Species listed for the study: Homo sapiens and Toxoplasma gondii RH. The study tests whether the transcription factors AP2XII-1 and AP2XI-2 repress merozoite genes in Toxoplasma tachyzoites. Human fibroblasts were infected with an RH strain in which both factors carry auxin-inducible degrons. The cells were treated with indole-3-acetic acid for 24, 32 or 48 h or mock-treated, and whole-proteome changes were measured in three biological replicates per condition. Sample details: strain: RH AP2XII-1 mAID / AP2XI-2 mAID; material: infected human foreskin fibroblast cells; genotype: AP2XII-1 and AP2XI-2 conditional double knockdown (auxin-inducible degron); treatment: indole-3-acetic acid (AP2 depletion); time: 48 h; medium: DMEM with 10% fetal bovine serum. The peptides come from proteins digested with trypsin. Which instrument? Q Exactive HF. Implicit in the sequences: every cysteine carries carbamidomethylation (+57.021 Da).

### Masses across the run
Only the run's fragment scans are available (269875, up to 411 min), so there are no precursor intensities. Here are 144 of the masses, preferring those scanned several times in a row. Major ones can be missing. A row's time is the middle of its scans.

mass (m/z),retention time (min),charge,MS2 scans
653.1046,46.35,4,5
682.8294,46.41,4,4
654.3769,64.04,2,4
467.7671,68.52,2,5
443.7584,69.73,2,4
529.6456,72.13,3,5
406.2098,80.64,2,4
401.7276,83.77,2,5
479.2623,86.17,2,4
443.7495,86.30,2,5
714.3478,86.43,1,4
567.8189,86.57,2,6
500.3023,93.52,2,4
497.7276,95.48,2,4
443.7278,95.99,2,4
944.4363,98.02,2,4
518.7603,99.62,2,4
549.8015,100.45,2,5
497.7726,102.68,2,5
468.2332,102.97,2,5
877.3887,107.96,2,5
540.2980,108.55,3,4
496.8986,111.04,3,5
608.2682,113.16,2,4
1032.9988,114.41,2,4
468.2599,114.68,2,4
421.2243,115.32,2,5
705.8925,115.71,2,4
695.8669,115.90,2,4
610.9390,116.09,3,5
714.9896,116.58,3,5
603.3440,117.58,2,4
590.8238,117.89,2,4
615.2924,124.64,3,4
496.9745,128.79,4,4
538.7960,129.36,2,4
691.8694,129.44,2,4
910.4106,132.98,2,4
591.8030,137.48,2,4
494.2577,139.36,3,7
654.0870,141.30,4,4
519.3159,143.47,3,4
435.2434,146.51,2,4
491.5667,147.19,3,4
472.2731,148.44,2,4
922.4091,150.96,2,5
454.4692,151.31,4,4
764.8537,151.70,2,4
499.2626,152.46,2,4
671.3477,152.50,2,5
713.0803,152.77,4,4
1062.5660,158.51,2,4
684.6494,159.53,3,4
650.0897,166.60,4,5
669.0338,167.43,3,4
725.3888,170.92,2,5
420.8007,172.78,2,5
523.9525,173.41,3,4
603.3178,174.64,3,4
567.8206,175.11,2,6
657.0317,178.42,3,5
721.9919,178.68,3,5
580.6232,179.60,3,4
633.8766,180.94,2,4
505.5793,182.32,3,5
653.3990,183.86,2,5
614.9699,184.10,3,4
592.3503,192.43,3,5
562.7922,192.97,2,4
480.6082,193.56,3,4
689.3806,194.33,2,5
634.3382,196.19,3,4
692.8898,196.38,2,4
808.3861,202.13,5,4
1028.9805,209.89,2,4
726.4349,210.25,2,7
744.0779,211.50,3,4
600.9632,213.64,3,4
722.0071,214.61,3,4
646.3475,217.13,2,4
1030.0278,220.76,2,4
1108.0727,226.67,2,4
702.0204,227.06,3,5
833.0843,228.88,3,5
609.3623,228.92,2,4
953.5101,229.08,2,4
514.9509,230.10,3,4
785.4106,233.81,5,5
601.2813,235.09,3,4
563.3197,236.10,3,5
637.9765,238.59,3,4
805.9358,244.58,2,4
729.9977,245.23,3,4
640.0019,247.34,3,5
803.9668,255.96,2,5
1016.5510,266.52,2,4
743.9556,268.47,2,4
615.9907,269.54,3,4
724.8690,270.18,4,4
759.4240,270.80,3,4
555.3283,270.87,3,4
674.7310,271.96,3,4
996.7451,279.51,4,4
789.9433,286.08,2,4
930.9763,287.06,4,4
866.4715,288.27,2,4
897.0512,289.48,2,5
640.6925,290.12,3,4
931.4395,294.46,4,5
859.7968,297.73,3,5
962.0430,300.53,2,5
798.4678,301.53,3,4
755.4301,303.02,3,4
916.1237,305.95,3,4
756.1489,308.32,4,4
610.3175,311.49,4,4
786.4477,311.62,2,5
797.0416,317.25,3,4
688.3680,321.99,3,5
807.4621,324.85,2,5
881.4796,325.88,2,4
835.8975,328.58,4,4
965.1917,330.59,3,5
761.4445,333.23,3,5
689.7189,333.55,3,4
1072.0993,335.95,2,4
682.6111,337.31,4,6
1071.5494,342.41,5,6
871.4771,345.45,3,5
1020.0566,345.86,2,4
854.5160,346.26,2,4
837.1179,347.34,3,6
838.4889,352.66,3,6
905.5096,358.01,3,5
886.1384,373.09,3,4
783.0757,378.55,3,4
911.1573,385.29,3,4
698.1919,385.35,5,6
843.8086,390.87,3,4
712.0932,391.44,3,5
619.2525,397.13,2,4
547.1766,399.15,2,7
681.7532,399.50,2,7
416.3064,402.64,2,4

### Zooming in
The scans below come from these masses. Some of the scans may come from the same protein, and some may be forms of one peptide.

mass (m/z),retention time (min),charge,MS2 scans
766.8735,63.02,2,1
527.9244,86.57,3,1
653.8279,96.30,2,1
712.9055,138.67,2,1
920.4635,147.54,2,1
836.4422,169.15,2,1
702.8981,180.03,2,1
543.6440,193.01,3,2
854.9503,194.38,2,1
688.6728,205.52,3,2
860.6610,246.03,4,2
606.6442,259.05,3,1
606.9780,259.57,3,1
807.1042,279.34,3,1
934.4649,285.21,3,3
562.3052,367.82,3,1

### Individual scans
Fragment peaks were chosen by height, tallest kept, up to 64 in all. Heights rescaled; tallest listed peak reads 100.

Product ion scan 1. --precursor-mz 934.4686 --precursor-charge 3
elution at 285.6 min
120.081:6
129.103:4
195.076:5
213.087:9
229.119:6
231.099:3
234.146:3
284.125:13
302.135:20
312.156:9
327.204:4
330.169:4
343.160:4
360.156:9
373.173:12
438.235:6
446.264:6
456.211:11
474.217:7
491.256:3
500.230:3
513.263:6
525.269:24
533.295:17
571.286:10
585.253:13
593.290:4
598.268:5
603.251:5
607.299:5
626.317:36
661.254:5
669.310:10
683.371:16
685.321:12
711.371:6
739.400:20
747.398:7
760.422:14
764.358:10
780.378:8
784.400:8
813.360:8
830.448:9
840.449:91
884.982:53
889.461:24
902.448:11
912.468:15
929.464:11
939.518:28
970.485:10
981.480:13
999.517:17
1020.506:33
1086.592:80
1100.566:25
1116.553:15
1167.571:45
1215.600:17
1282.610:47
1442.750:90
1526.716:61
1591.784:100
Labelled peaks: y2 +SK 234.15; y4 +GF 438.24; y5 +S 525.27; y6 +T 626.32; y7 +L 739.40; y8 +T 840.45; y9 +V 939.52; y10 +F 1086.59; y14 1442.75; y17++ +PTK 884.98; b2 +[+42.0106]-ST 231.10; b3 +A 302.14; b4 +A 373.17; b5 +T 474.22; b19++ 981.48; y1-H2O 129.10; b2-H2O 213.09; b3-H2O 284.13; b5-H2O 456.21; b6-H2O 585.25; DL internal 229.12; PTK internal 327.20; imm F 120.08
Match: [+42.0106]-STAATESDLDPTKGEGLFVTLTSGFSK
Match confidence: 99%
From: Glycolipid transfer protein GLTP (BN1205_053620, B9PYZ6, Toxoplasma gondii)

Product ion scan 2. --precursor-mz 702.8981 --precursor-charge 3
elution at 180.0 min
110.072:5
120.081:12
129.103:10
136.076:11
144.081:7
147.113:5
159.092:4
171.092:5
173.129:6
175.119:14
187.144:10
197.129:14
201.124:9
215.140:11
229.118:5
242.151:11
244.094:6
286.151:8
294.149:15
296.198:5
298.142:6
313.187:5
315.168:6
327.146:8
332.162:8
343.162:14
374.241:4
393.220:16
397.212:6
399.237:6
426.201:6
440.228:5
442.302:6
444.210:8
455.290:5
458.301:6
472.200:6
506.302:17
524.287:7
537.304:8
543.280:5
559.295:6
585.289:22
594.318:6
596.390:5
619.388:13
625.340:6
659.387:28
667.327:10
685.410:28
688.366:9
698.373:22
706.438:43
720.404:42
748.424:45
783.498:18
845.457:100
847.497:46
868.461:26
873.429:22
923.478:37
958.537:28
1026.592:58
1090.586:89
Labelled peaks: none
Match: no confident match

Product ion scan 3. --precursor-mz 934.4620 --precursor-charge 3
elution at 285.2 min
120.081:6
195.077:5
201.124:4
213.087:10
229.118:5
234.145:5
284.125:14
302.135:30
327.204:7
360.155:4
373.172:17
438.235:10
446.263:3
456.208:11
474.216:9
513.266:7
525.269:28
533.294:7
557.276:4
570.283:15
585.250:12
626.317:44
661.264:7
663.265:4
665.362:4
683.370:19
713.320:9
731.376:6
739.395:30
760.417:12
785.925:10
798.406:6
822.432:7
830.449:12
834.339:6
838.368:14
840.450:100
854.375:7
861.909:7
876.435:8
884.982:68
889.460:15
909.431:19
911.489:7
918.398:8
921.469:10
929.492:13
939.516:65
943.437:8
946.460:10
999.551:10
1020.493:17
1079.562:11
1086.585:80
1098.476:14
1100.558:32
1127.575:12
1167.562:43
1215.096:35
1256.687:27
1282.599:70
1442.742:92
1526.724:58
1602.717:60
Same precursor as scan 1 and at about the same time. The peaks in common include scan 1's y5, y6, y7, y8, y9, y10, y14 and y17++.
Labelled peaks: y2 +SK 234.15; y4 +GF 438.24; y5 +S 525.27; y6 +T 626.32; y7 +L 739.40; y8 +T 840.45; y9 +V 939.52; y10 +F 1086.59; y12 +GL 1256.69; y14 +GE 1442.74; y15++ +K 785.93; y17++ +PT 884.98; y23++ 1215.10; b3 +[+42.0106]-STA 302.14; b4 +A 373.17; b5 +T 474.22; b9 918.40; b16 1602.72; y8-H2O 822.43; b2-H2O 213.09; b3-H2O 284.13; b5-H2O 456.21; b6-H2O 585.25; VT internal 201.12; DL internal 229.12; PTK internal 327.20; PTKGE internal 513.27; imm F 120.08
Match: [+42.0106]-STAATESDLDPTKGEGLFVTLTSGFSK
Match confidence: 99%
From: Glycolipid transfer protein GLTP (BN1205_053620, B9PYZ6, Toxoplasma gondii)

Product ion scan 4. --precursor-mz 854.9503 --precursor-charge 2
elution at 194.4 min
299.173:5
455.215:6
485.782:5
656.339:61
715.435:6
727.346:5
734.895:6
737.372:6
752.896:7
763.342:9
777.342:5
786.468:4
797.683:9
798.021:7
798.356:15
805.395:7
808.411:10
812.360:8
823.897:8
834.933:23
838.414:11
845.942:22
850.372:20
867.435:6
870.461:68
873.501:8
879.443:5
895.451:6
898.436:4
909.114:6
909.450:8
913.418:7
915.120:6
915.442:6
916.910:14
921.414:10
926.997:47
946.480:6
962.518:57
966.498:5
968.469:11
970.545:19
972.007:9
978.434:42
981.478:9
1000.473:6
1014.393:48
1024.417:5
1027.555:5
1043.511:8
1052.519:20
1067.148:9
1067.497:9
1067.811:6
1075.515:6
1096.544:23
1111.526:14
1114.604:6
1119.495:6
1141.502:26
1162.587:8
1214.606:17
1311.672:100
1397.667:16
Labelled peaks: y7 968.47; y8 +Q 1096.54; y11 +SDV 1397.67; b8 870.46; parent-H2O++ 845.94
Match: VIVSDVQESFIW[+31.9898]VR
Match confidence: 35%
From: Splicing factor 3B subunit 3 (SF3B3, Q15393, Homo sapiens), if the peptide is right

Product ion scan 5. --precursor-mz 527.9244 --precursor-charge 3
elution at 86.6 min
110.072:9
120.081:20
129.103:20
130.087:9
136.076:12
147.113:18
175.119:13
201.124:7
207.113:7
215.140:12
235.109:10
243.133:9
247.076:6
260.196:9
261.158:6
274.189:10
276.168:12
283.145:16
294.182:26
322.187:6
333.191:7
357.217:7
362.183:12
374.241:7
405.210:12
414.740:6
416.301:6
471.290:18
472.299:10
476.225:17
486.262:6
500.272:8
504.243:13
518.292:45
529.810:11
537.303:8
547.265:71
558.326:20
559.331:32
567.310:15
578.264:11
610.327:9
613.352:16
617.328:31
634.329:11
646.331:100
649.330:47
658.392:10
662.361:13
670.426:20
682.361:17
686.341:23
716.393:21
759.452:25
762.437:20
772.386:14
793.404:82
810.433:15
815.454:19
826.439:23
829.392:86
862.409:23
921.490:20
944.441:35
Labelled peaks: y1 +R 175.12; y2 +T 276.17; y3 +E 405.21; y4 +I 518.29; y5 +M 649.33; b3 +KLD 357.22; b7 862.41; b4-H2O 486.26; imm F 120.08
Match: KLDFENDAMIETR
Match confidence: 90%
From: Glycolipid transfer protein GLTP (BN1205_053620, B9PYZ6, Toxoplasma gondii)

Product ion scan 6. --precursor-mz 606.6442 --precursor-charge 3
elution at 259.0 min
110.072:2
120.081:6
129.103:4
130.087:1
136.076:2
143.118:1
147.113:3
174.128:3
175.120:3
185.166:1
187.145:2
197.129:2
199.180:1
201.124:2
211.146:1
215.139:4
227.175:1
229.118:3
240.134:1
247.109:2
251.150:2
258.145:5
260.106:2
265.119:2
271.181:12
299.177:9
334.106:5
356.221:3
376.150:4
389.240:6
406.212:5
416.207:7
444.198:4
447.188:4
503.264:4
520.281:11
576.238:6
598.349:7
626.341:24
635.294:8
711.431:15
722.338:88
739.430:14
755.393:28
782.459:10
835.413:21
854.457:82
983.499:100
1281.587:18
Labelled peaks: y1 +K 147.11; y3 +LE 389.24; y4 +M 520.28; y6 +SD 722.34; y7 +I 835.41; b2 +VC 260.11; b3 +R 416.21; b5 +PL 626.34; b6 +L 739.43; b7 +D 854.46; b8 +E 983.50; y1-H2O 129.10; y1-NH3 130.09; y2-H2O 258.15; a5 598.35; a6 711.43; LL-CO internal 199.18; IS internal 201.12; PL internal 211.15; LL internal 227.18; LD internal 229.12; SDM internal 334.11; ISDM internal 447.19
Match: VCRPLLDEISDMLEK
Match confidence: 99%
From: Glycolipid transfer protein GLTP (BN1205_053620, B9PYZ6, Toxoplasma gondii)

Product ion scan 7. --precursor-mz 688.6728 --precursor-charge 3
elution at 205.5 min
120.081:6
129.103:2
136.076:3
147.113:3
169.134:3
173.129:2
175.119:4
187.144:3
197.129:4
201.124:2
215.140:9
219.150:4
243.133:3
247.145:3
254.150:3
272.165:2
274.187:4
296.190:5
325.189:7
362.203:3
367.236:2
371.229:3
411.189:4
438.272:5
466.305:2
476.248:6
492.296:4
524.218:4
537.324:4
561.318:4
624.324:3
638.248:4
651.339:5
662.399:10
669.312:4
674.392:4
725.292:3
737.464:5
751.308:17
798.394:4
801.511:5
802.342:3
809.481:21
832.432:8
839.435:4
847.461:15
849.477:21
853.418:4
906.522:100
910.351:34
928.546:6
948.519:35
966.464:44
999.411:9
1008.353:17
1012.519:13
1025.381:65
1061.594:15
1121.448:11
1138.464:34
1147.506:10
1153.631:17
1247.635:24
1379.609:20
Labelled peaks: y1 +R 175.12; y4 +AVF 492.30; y6 +AV 662.40; y7 +F 809.48; y8 +P 906.52; b5 524.22; b6 +N 638.25; b7 +S 725.29; b9 +GQ 910.35; imm F 120.08
Match: AHEADNSGQFTPFAVAVFR
Match confidence: 99%
From: Uncharacterized protein (TGRH88_060990, A0A7J6JWM2, Toxoplasma gondii)

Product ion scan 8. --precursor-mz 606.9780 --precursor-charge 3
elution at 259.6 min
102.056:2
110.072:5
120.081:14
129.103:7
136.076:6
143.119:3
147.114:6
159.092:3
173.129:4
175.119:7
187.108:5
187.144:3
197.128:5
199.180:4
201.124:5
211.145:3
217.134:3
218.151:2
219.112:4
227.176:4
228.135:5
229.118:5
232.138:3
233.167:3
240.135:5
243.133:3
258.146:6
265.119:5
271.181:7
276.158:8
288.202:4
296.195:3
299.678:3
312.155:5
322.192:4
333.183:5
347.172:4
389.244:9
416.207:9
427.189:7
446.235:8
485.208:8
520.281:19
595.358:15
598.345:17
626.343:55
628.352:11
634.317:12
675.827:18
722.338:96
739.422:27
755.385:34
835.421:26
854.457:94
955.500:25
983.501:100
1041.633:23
Labelled peaks: y1 +K 147.11; y2 +E 276.16; y3 +L 389.24; y4 +M 520.28; y6 +SD 722.34; y7 +I 835.42; b3 +VCR 416.21; b5 +PL 626.34; b6 +L 739.42; b7 +D 854.46; b8 +E 983.50; y1-H2O 129.10; y2-H2O 258.15; a8 955.50; IS-CO internal 173.13; LL-CO internal 199.18; IS internal 201.12; PL internal 211.15; LL internal 227.18; LD internal 229.12; EI internal 243.13; imm E 102.06
Match: VCRPLLDEISDMLEK picked at isotope +1
Match confidence: 99%
From: Glycolipid transfer protein GLTP (BN1205_053620, B9PYZ6, Toxoplasma gondii)

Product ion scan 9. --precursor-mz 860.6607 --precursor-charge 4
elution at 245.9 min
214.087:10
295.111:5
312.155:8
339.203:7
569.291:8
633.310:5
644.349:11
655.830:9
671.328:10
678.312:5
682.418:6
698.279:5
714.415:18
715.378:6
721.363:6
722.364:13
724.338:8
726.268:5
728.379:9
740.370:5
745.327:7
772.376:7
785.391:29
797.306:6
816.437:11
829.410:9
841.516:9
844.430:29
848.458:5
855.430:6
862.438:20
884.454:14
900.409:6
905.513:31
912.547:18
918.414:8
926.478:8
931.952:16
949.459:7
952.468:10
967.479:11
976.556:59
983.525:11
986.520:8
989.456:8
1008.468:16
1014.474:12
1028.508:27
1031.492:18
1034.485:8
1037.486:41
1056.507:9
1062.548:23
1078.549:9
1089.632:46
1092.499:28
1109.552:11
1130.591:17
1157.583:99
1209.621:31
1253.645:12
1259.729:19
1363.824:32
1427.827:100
Labelled peaks: y5 678.31; y8 +TAV 949.46; y9 +L 1062.55; y10 +F 1209.62; y12++ +PH 722.36; y20++ 1157.58; y28+++ 1037.49; b3-H2O 312.16
Match: DTLAGESDEAHPPQFSLSNPHFLTAVCEELK
Match confidence: 60%
From: Uncharacterized protein (TGRH88_060990, A0A7J6JWM2, Toxoplasma gondii), if the peptide is right
Probable co-eluting peptide: FM[+15.9949]PAGLIAGASLLM[+15.9949]VAK, 2+, precursor 861.47. Ions: b2 295.11; b6 633.31; y9 905.51; y11 1089.63; y13 1259.73; y15 1427.83

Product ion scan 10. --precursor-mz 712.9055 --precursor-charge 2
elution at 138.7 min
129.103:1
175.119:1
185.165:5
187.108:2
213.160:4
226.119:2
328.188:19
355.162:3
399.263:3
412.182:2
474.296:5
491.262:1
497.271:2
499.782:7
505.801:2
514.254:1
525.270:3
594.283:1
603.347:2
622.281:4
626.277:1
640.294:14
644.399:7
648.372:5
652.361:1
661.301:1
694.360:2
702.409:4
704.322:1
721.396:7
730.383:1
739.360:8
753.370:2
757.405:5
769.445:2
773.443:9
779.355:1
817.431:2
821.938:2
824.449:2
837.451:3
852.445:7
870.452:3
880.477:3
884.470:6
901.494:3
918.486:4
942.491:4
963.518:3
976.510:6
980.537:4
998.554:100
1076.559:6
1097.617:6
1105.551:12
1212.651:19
Labelled peaks: y4 474.30; y6 +GI 644.40; y7 +E 773.44; y8 +Q 901.49; y9 +P 998.55; y9++ 499.78; y10 +V 1097.62; y11 +D 1212.65; b2 +LV 213.16; b3 +D 328.19; y1-H2O 129.10; y8-NH3 884.47; y9-H2O 980.54; a2 185.17; PQ internal 226.12; PQE internal 355.16; PQEG internal 412.18; PQEGI internal 525.27; PQEGID internal 640.29
Match: LVDVPQEGIDVLK
Match confidence: 99%
From: PPP4R2 (BN1205_080900, V4Z045, Toxoplasma gondii)

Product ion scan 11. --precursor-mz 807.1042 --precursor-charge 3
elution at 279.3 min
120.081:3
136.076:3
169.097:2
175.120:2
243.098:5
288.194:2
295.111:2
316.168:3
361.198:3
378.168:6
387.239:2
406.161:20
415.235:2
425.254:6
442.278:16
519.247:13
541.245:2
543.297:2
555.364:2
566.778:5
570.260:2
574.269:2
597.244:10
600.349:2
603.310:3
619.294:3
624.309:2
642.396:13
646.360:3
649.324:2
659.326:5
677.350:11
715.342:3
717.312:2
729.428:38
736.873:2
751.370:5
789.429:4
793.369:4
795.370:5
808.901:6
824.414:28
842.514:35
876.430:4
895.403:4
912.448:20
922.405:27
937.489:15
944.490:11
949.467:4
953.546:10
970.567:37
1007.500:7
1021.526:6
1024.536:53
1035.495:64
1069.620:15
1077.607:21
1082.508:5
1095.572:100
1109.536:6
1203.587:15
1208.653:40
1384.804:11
Labelled peaks: y1 +R 175.12; y4 +PGI 442.28; y5 +I 555.36; y6 +S 642.40; y7 +S 729.43; y8 +L 842.51; y9 +Q 970.57; y13 1384.80; b5 597.24; b7 +PV 793.37; b8 +E 922.41; b9 +I 1035.50; b10++ +P 566.78; b11 +A 1203.59; y4-NH3 425.25; y9-NH3 953.55; y11-NH3++ 600.35; a9 1007.50; PA internal 169.10; PAF internal 316.17; PAFV internal 415.24; PAFVQ internal 543.30; imm F 120.08
Match: GCLHEPVEIPAFVQLSSIPGIR
Match confidence: 99%
From: PPP4R2 (BN1205_080900, V4Z045, Toxoplasma gondii)

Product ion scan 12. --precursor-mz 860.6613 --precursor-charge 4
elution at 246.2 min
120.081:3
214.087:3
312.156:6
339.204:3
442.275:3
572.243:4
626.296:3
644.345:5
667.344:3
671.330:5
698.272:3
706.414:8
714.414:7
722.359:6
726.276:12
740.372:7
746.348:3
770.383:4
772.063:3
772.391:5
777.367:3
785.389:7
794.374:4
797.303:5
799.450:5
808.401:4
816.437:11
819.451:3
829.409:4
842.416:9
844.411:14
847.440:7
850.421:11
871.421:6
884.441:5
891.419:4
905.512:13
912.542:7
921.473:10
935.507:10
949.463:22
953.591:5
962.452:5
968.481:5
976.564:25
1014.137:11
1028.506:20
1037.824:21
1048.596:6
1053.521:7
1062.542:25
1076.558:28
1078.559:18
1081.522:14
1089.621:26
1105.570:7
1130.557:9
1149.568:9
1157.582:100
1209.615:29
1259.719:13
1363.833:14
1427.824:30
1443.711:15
Labelled peaks: y6 777.37; y8 +TA 949.46; y9 +L 1062.54; y10 +F 1209.62; y12 +PH 1443.71; y12++ 722.36; y20++ 1157.58; y20+++ 772.06; y23+++ +EAH 884.44; y13-H2O++ 770.38; b3-H2O 312.16; imm F 120.08; y20+++ 13C 772.39
Match: DTLAGESDEAHPPQFSLSNPHFLTAVCEELK
Match confidence: 60%
From: Uncharacterized protein (TGRH88_060990, A0A7J6JWM2, Toxoplasma gondii), if the peptide is right

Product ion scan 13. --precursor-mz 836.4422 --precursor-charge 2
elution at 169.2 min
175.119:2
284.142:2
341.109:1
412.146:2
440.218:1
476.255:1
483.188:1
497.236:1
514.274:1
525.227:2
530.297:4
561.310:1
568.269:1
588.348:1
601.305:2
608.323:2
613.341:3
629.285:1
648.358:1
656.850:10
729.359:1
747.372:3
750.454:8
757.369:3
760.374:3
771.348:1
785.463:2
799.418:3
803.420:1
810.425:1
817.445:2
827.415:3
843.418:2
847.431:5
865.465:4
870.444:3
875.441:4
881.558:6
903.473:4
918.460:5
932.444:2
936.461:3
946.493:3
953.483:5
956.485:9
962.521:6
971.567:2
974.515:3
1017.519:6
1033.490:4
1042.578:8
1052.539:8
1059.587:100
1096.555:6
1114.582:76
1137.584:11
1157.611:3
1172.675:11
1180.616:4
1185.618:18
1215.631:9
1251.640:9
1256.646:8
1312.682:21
Labelled peaks: y1 +R 175.12; y4 +QNP 514.27; y5 +V 613.34; y6 +W 799.42; y7 +F 946.49; y8 +A 1017.52; y9 +P 1114.58; y10 +A 1185.62; y11 +A 1256.65; b11 1157.61; parent-NH3++ 827.42
Match: VSDLAAPAFWVQNPR picked at isotope +1
Match confidence: 99%
From: PPP4R2 (BN1205_080900, V4Z045, Toxoplasma gondii)

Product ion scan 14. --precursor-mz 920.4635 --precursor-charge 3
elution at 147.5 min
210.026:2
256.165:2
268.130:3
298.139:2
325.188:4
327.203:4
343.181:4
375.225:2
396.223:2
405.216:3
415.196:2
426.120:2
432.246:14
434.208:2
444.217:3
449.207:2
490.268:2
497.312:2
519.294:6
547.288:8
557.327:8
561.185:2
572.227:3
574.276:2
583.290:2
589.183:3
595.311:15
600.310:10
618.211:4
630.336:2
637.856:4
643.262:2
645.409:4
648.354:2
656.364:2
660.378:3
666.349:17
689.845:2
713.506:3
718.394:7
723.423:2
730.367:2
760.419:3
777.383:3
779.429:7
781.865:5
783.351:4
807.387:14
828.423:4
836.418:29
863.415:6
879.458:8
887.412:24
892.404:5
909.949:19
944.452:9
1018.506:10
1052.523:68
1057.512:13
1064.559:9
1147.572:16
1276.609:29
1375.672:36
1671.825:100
Labelled peaks: y6 645.41; y9 +EED 1018.51; y10 +E 1147.57; y10++ 574.28; y11 +E 1276.61; y12 +V 1375.67; y15 +PAQ 1671.83; y15++ 836.42; y16++ +F 909.95; y19++ +PST 1052.52; b6 656.36; b3-H2O 325.19; PAQV internal 396.22
Match: LTQVDVPSTFPAQVEEEEDLKASAR
Match confidence: 90%
From: Uncharacterized protein (TGRH88_060990, A0A7J6JWM2, Toxoplasma gondii)

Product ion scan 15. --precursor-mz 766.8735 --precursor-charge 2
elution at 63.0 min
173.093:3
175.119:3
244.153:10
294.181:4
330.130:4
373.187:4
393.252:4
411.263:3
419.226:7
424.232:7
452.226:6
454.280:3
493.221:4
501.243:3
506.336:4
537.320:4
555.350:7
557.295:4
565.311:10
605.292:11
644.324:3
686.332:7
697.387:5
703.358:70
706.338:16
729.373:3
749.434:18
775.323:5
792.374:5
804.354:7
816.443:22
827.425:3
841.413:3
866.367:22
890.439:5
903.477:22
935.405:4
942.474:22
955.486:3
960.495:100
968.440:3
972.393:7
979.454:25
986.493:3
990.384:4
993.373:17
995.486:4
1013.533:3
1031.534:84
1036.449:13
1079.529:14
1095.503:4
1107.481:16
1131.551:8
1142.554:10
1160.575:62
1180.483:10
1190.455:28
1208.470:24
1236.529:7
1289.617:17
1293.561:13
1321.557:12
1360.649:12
Labelled peaks: y1 +R 175.12; y4 +CAS 493.22; y6 +PL 703.36; y7 +L 816.44; y8 +S 903.48; y9 +G 960.50; y10 +A 1031.53; y11 +E 1160.58; y12 +E 1289.62; y13 +A 1360.65; b2 +TA 173.09; y6-NH3 686.33; AEE internal 330.13; SLPL internal 411.26
Match: TAAEEAGSLPLCASR
Match confidence: 99%
From: Acetyltransferase domain-containing protein (BN1205_106760, A0A0F7V612, Toxoplasma gondii)

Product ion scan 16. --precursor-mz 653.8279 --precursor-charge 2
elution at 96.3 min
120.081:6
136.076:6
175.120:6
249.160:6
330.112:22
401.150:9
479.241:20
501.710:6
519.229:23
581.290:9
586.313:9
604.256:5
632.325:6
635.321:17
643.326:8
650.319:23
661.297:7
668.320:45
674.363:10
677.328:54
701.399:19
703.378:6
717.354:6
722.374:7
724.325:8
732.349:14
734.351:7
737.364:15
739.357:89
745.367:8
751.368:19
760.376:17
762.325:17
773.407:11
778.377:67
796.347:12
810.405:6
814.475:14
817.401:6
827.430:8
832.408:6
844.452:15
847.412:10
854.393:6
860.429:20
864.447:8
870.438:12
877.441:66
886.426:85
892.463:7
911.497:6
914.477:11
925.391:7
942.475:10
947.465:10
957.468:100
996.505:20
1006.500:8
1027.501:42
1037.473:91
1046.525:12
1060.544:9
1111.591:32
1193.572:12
Labelled peaks: y1 +R 175.12; y5 677.33; y6 +T 778.38; y7 +V 877.44; y8 +C 1037.47; y10 +GV 1193.57; y7-NH3 860.43; imm F 120.08
Match: LGVCVTPEFER
Match confidence: 99%
From: Uncharacterized protein (TGRH88_060990, A0A7J6JWM2, Toxoplasma gondii)

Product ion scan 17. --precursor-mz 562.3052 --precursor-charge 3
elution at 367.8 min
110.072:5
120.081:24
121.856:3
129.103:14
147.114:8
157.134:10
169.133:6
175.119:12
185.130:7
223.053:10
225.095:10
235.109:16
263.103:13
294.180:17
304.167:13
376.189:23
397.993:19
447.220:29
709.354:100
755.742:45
Labelled peaks: y1 +K 147.11; y2 +F 294.18; y6 709.35; b2 +AL 185.13; b4 +DF 447.22; y1-H2O 129.10; a2 157.13; DF-CO internal 235.11; DF internal 263.10; VGF internal 304.17; LDF internal 376.19; imm F 120.08
Match: ALDFIVGFLENATFK
Match confidence: 90%
From: Glycolipid transfer protein GLTP (BN1205_053620, B9PYZ6, Toxoplasma gondii)

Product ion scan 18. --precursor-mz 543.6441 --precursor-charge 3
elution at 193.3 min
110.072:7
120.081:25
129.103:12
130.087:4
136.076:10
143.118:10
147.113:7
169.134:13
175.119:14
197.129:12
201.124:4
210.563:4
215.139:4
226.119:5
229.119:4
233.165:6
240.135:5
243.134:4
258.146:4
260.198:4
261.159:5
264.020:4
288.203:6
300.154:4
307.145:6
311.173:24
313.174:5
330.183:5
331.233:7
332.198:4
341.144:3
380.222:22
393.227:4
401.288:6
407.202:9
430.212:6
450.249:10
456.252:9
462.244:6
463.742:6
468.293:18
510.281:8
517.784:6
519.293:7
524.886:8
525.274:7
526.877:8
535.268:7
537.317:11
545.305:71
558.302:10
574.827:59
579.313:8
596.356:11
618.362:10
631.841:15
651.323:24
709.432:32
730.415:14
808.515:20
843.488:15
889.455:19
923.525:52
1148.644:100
Labelled peaks: y1 +K 147.11; y2 +L 260.20; y3 +A 331.23; y4 +H 468.29; y5 +Q 596.36; y6 +L 709.43; y7 +V 808.52; y8 +D 923.53; y10 +PQ 1148.64; y10++ 574.83; y11++ +N 631.84; y1-H2O 129.10; y1-NH3 130.09; y9-NH3++ 517.78; a2 143.12; PV-CO internal 169.13; PV internal 197.13; PQ internal 226.12; PVN internal 311.17; PQD internal 341.14; LQHA internal 450.25; imm H 110.07
Match: GLPVNPQDVLQHALK
Match confidence: 99%
From: Uncharacterized protein (TGRH88_060990, A0A7J6JWM2, Toxoplasma gondii)

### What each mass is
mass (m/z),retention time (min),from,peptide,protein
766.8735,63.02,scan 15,TAAEEAGSLPLCASR,Acetyltransferase domain-containing protein (A0A0F7V612)
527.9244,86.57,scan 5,KLDFENDAMIETR,Glycolipid transfer protein GLTP (B9PYZ6)
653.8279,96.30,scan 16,LGVCVTPEFER,Uncharacterized protein (A0A7J6JWM2)
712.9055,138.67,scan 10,LVDVPQEGIDVLK,PPP4R2 (V4Z045)
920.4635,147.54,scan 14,LTQVDVPSTFPAQVEEEEDLKASAR,Uncharacterized protein (A0A7J6JWM2)
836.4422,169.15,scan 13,VSDLAAPAFWVQNPR picked at isotope +1,PPP4R2 (V4Z045)
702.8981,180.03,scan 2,no label,-
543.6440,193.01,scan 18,GLPVNPQDVLQHALK,Uncharacterized protein (A0A7J6JWM2)
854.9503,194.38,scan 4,VIVSDVQESFIW[+31.9898]VR (only a guess),"SF3B3, if the peptide is right"
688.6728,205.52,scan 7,AHEADNSGQFTPFAVAVFR,Uncharacterized protein (A0A7J6JWM2)
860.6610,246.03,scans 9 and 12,DTLAGESDEAHPPQFSLSNPHFLTAVCEELK (uncertain),"Uncharacterized protein (A0A7J6JWM2), if the peptide is right"
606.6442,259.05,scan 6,VCRPLLDEISDMLEK,Glycolipid transfer protein GLTP (B9PYZ6)
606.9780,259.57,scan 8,VCRPLLDEISDMLEK picked at isotope +1,Glycolipid transfer protein GLTP (B9PYZ6)
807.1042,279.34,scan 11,GCLHEPVEIPAFVQLSSIPGIR,PPP4R2 (V4Z045)
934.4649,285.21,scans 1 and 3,[+42.0106]-STAATESDLDPTKGEGLFVTLTSGFSK,Glycolipid transfer protein GLTP (B9PYZ6)
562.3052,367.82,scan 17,ALDFIVGFLENATFK,Glycolipid transfer protein GLTP (B9PYZ6)

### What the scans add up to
- Scans 1, 3, 5, 6, 8 and 17: 4 peptides of Glycolipid transfer protein GLTP (BN1205_053620, B9PYZ6, Toxoplasma gondii). These scans cover residues 2-28, 128-142, 188-200 and 207-221 of its 230 residues.
- Scans 7, 14, 16 and 18: 4 peptides of Uncharacterized protein (TGRH88_060990, A0A7J6JWM2, Toxoplasma gondii). These scans cover residues 185-195, 268-282, 355-373 and 410-434 of its 502 residues. Scans 9 and 12 may belong here too.
- Scans 10, 11 and 13: 3 peptides of PPP4R2 (BN1205_080900, V4Z045, Toxoplasma gondii). These scans cover residues 159-171, 265-286 and 292-306 of its 761 residues.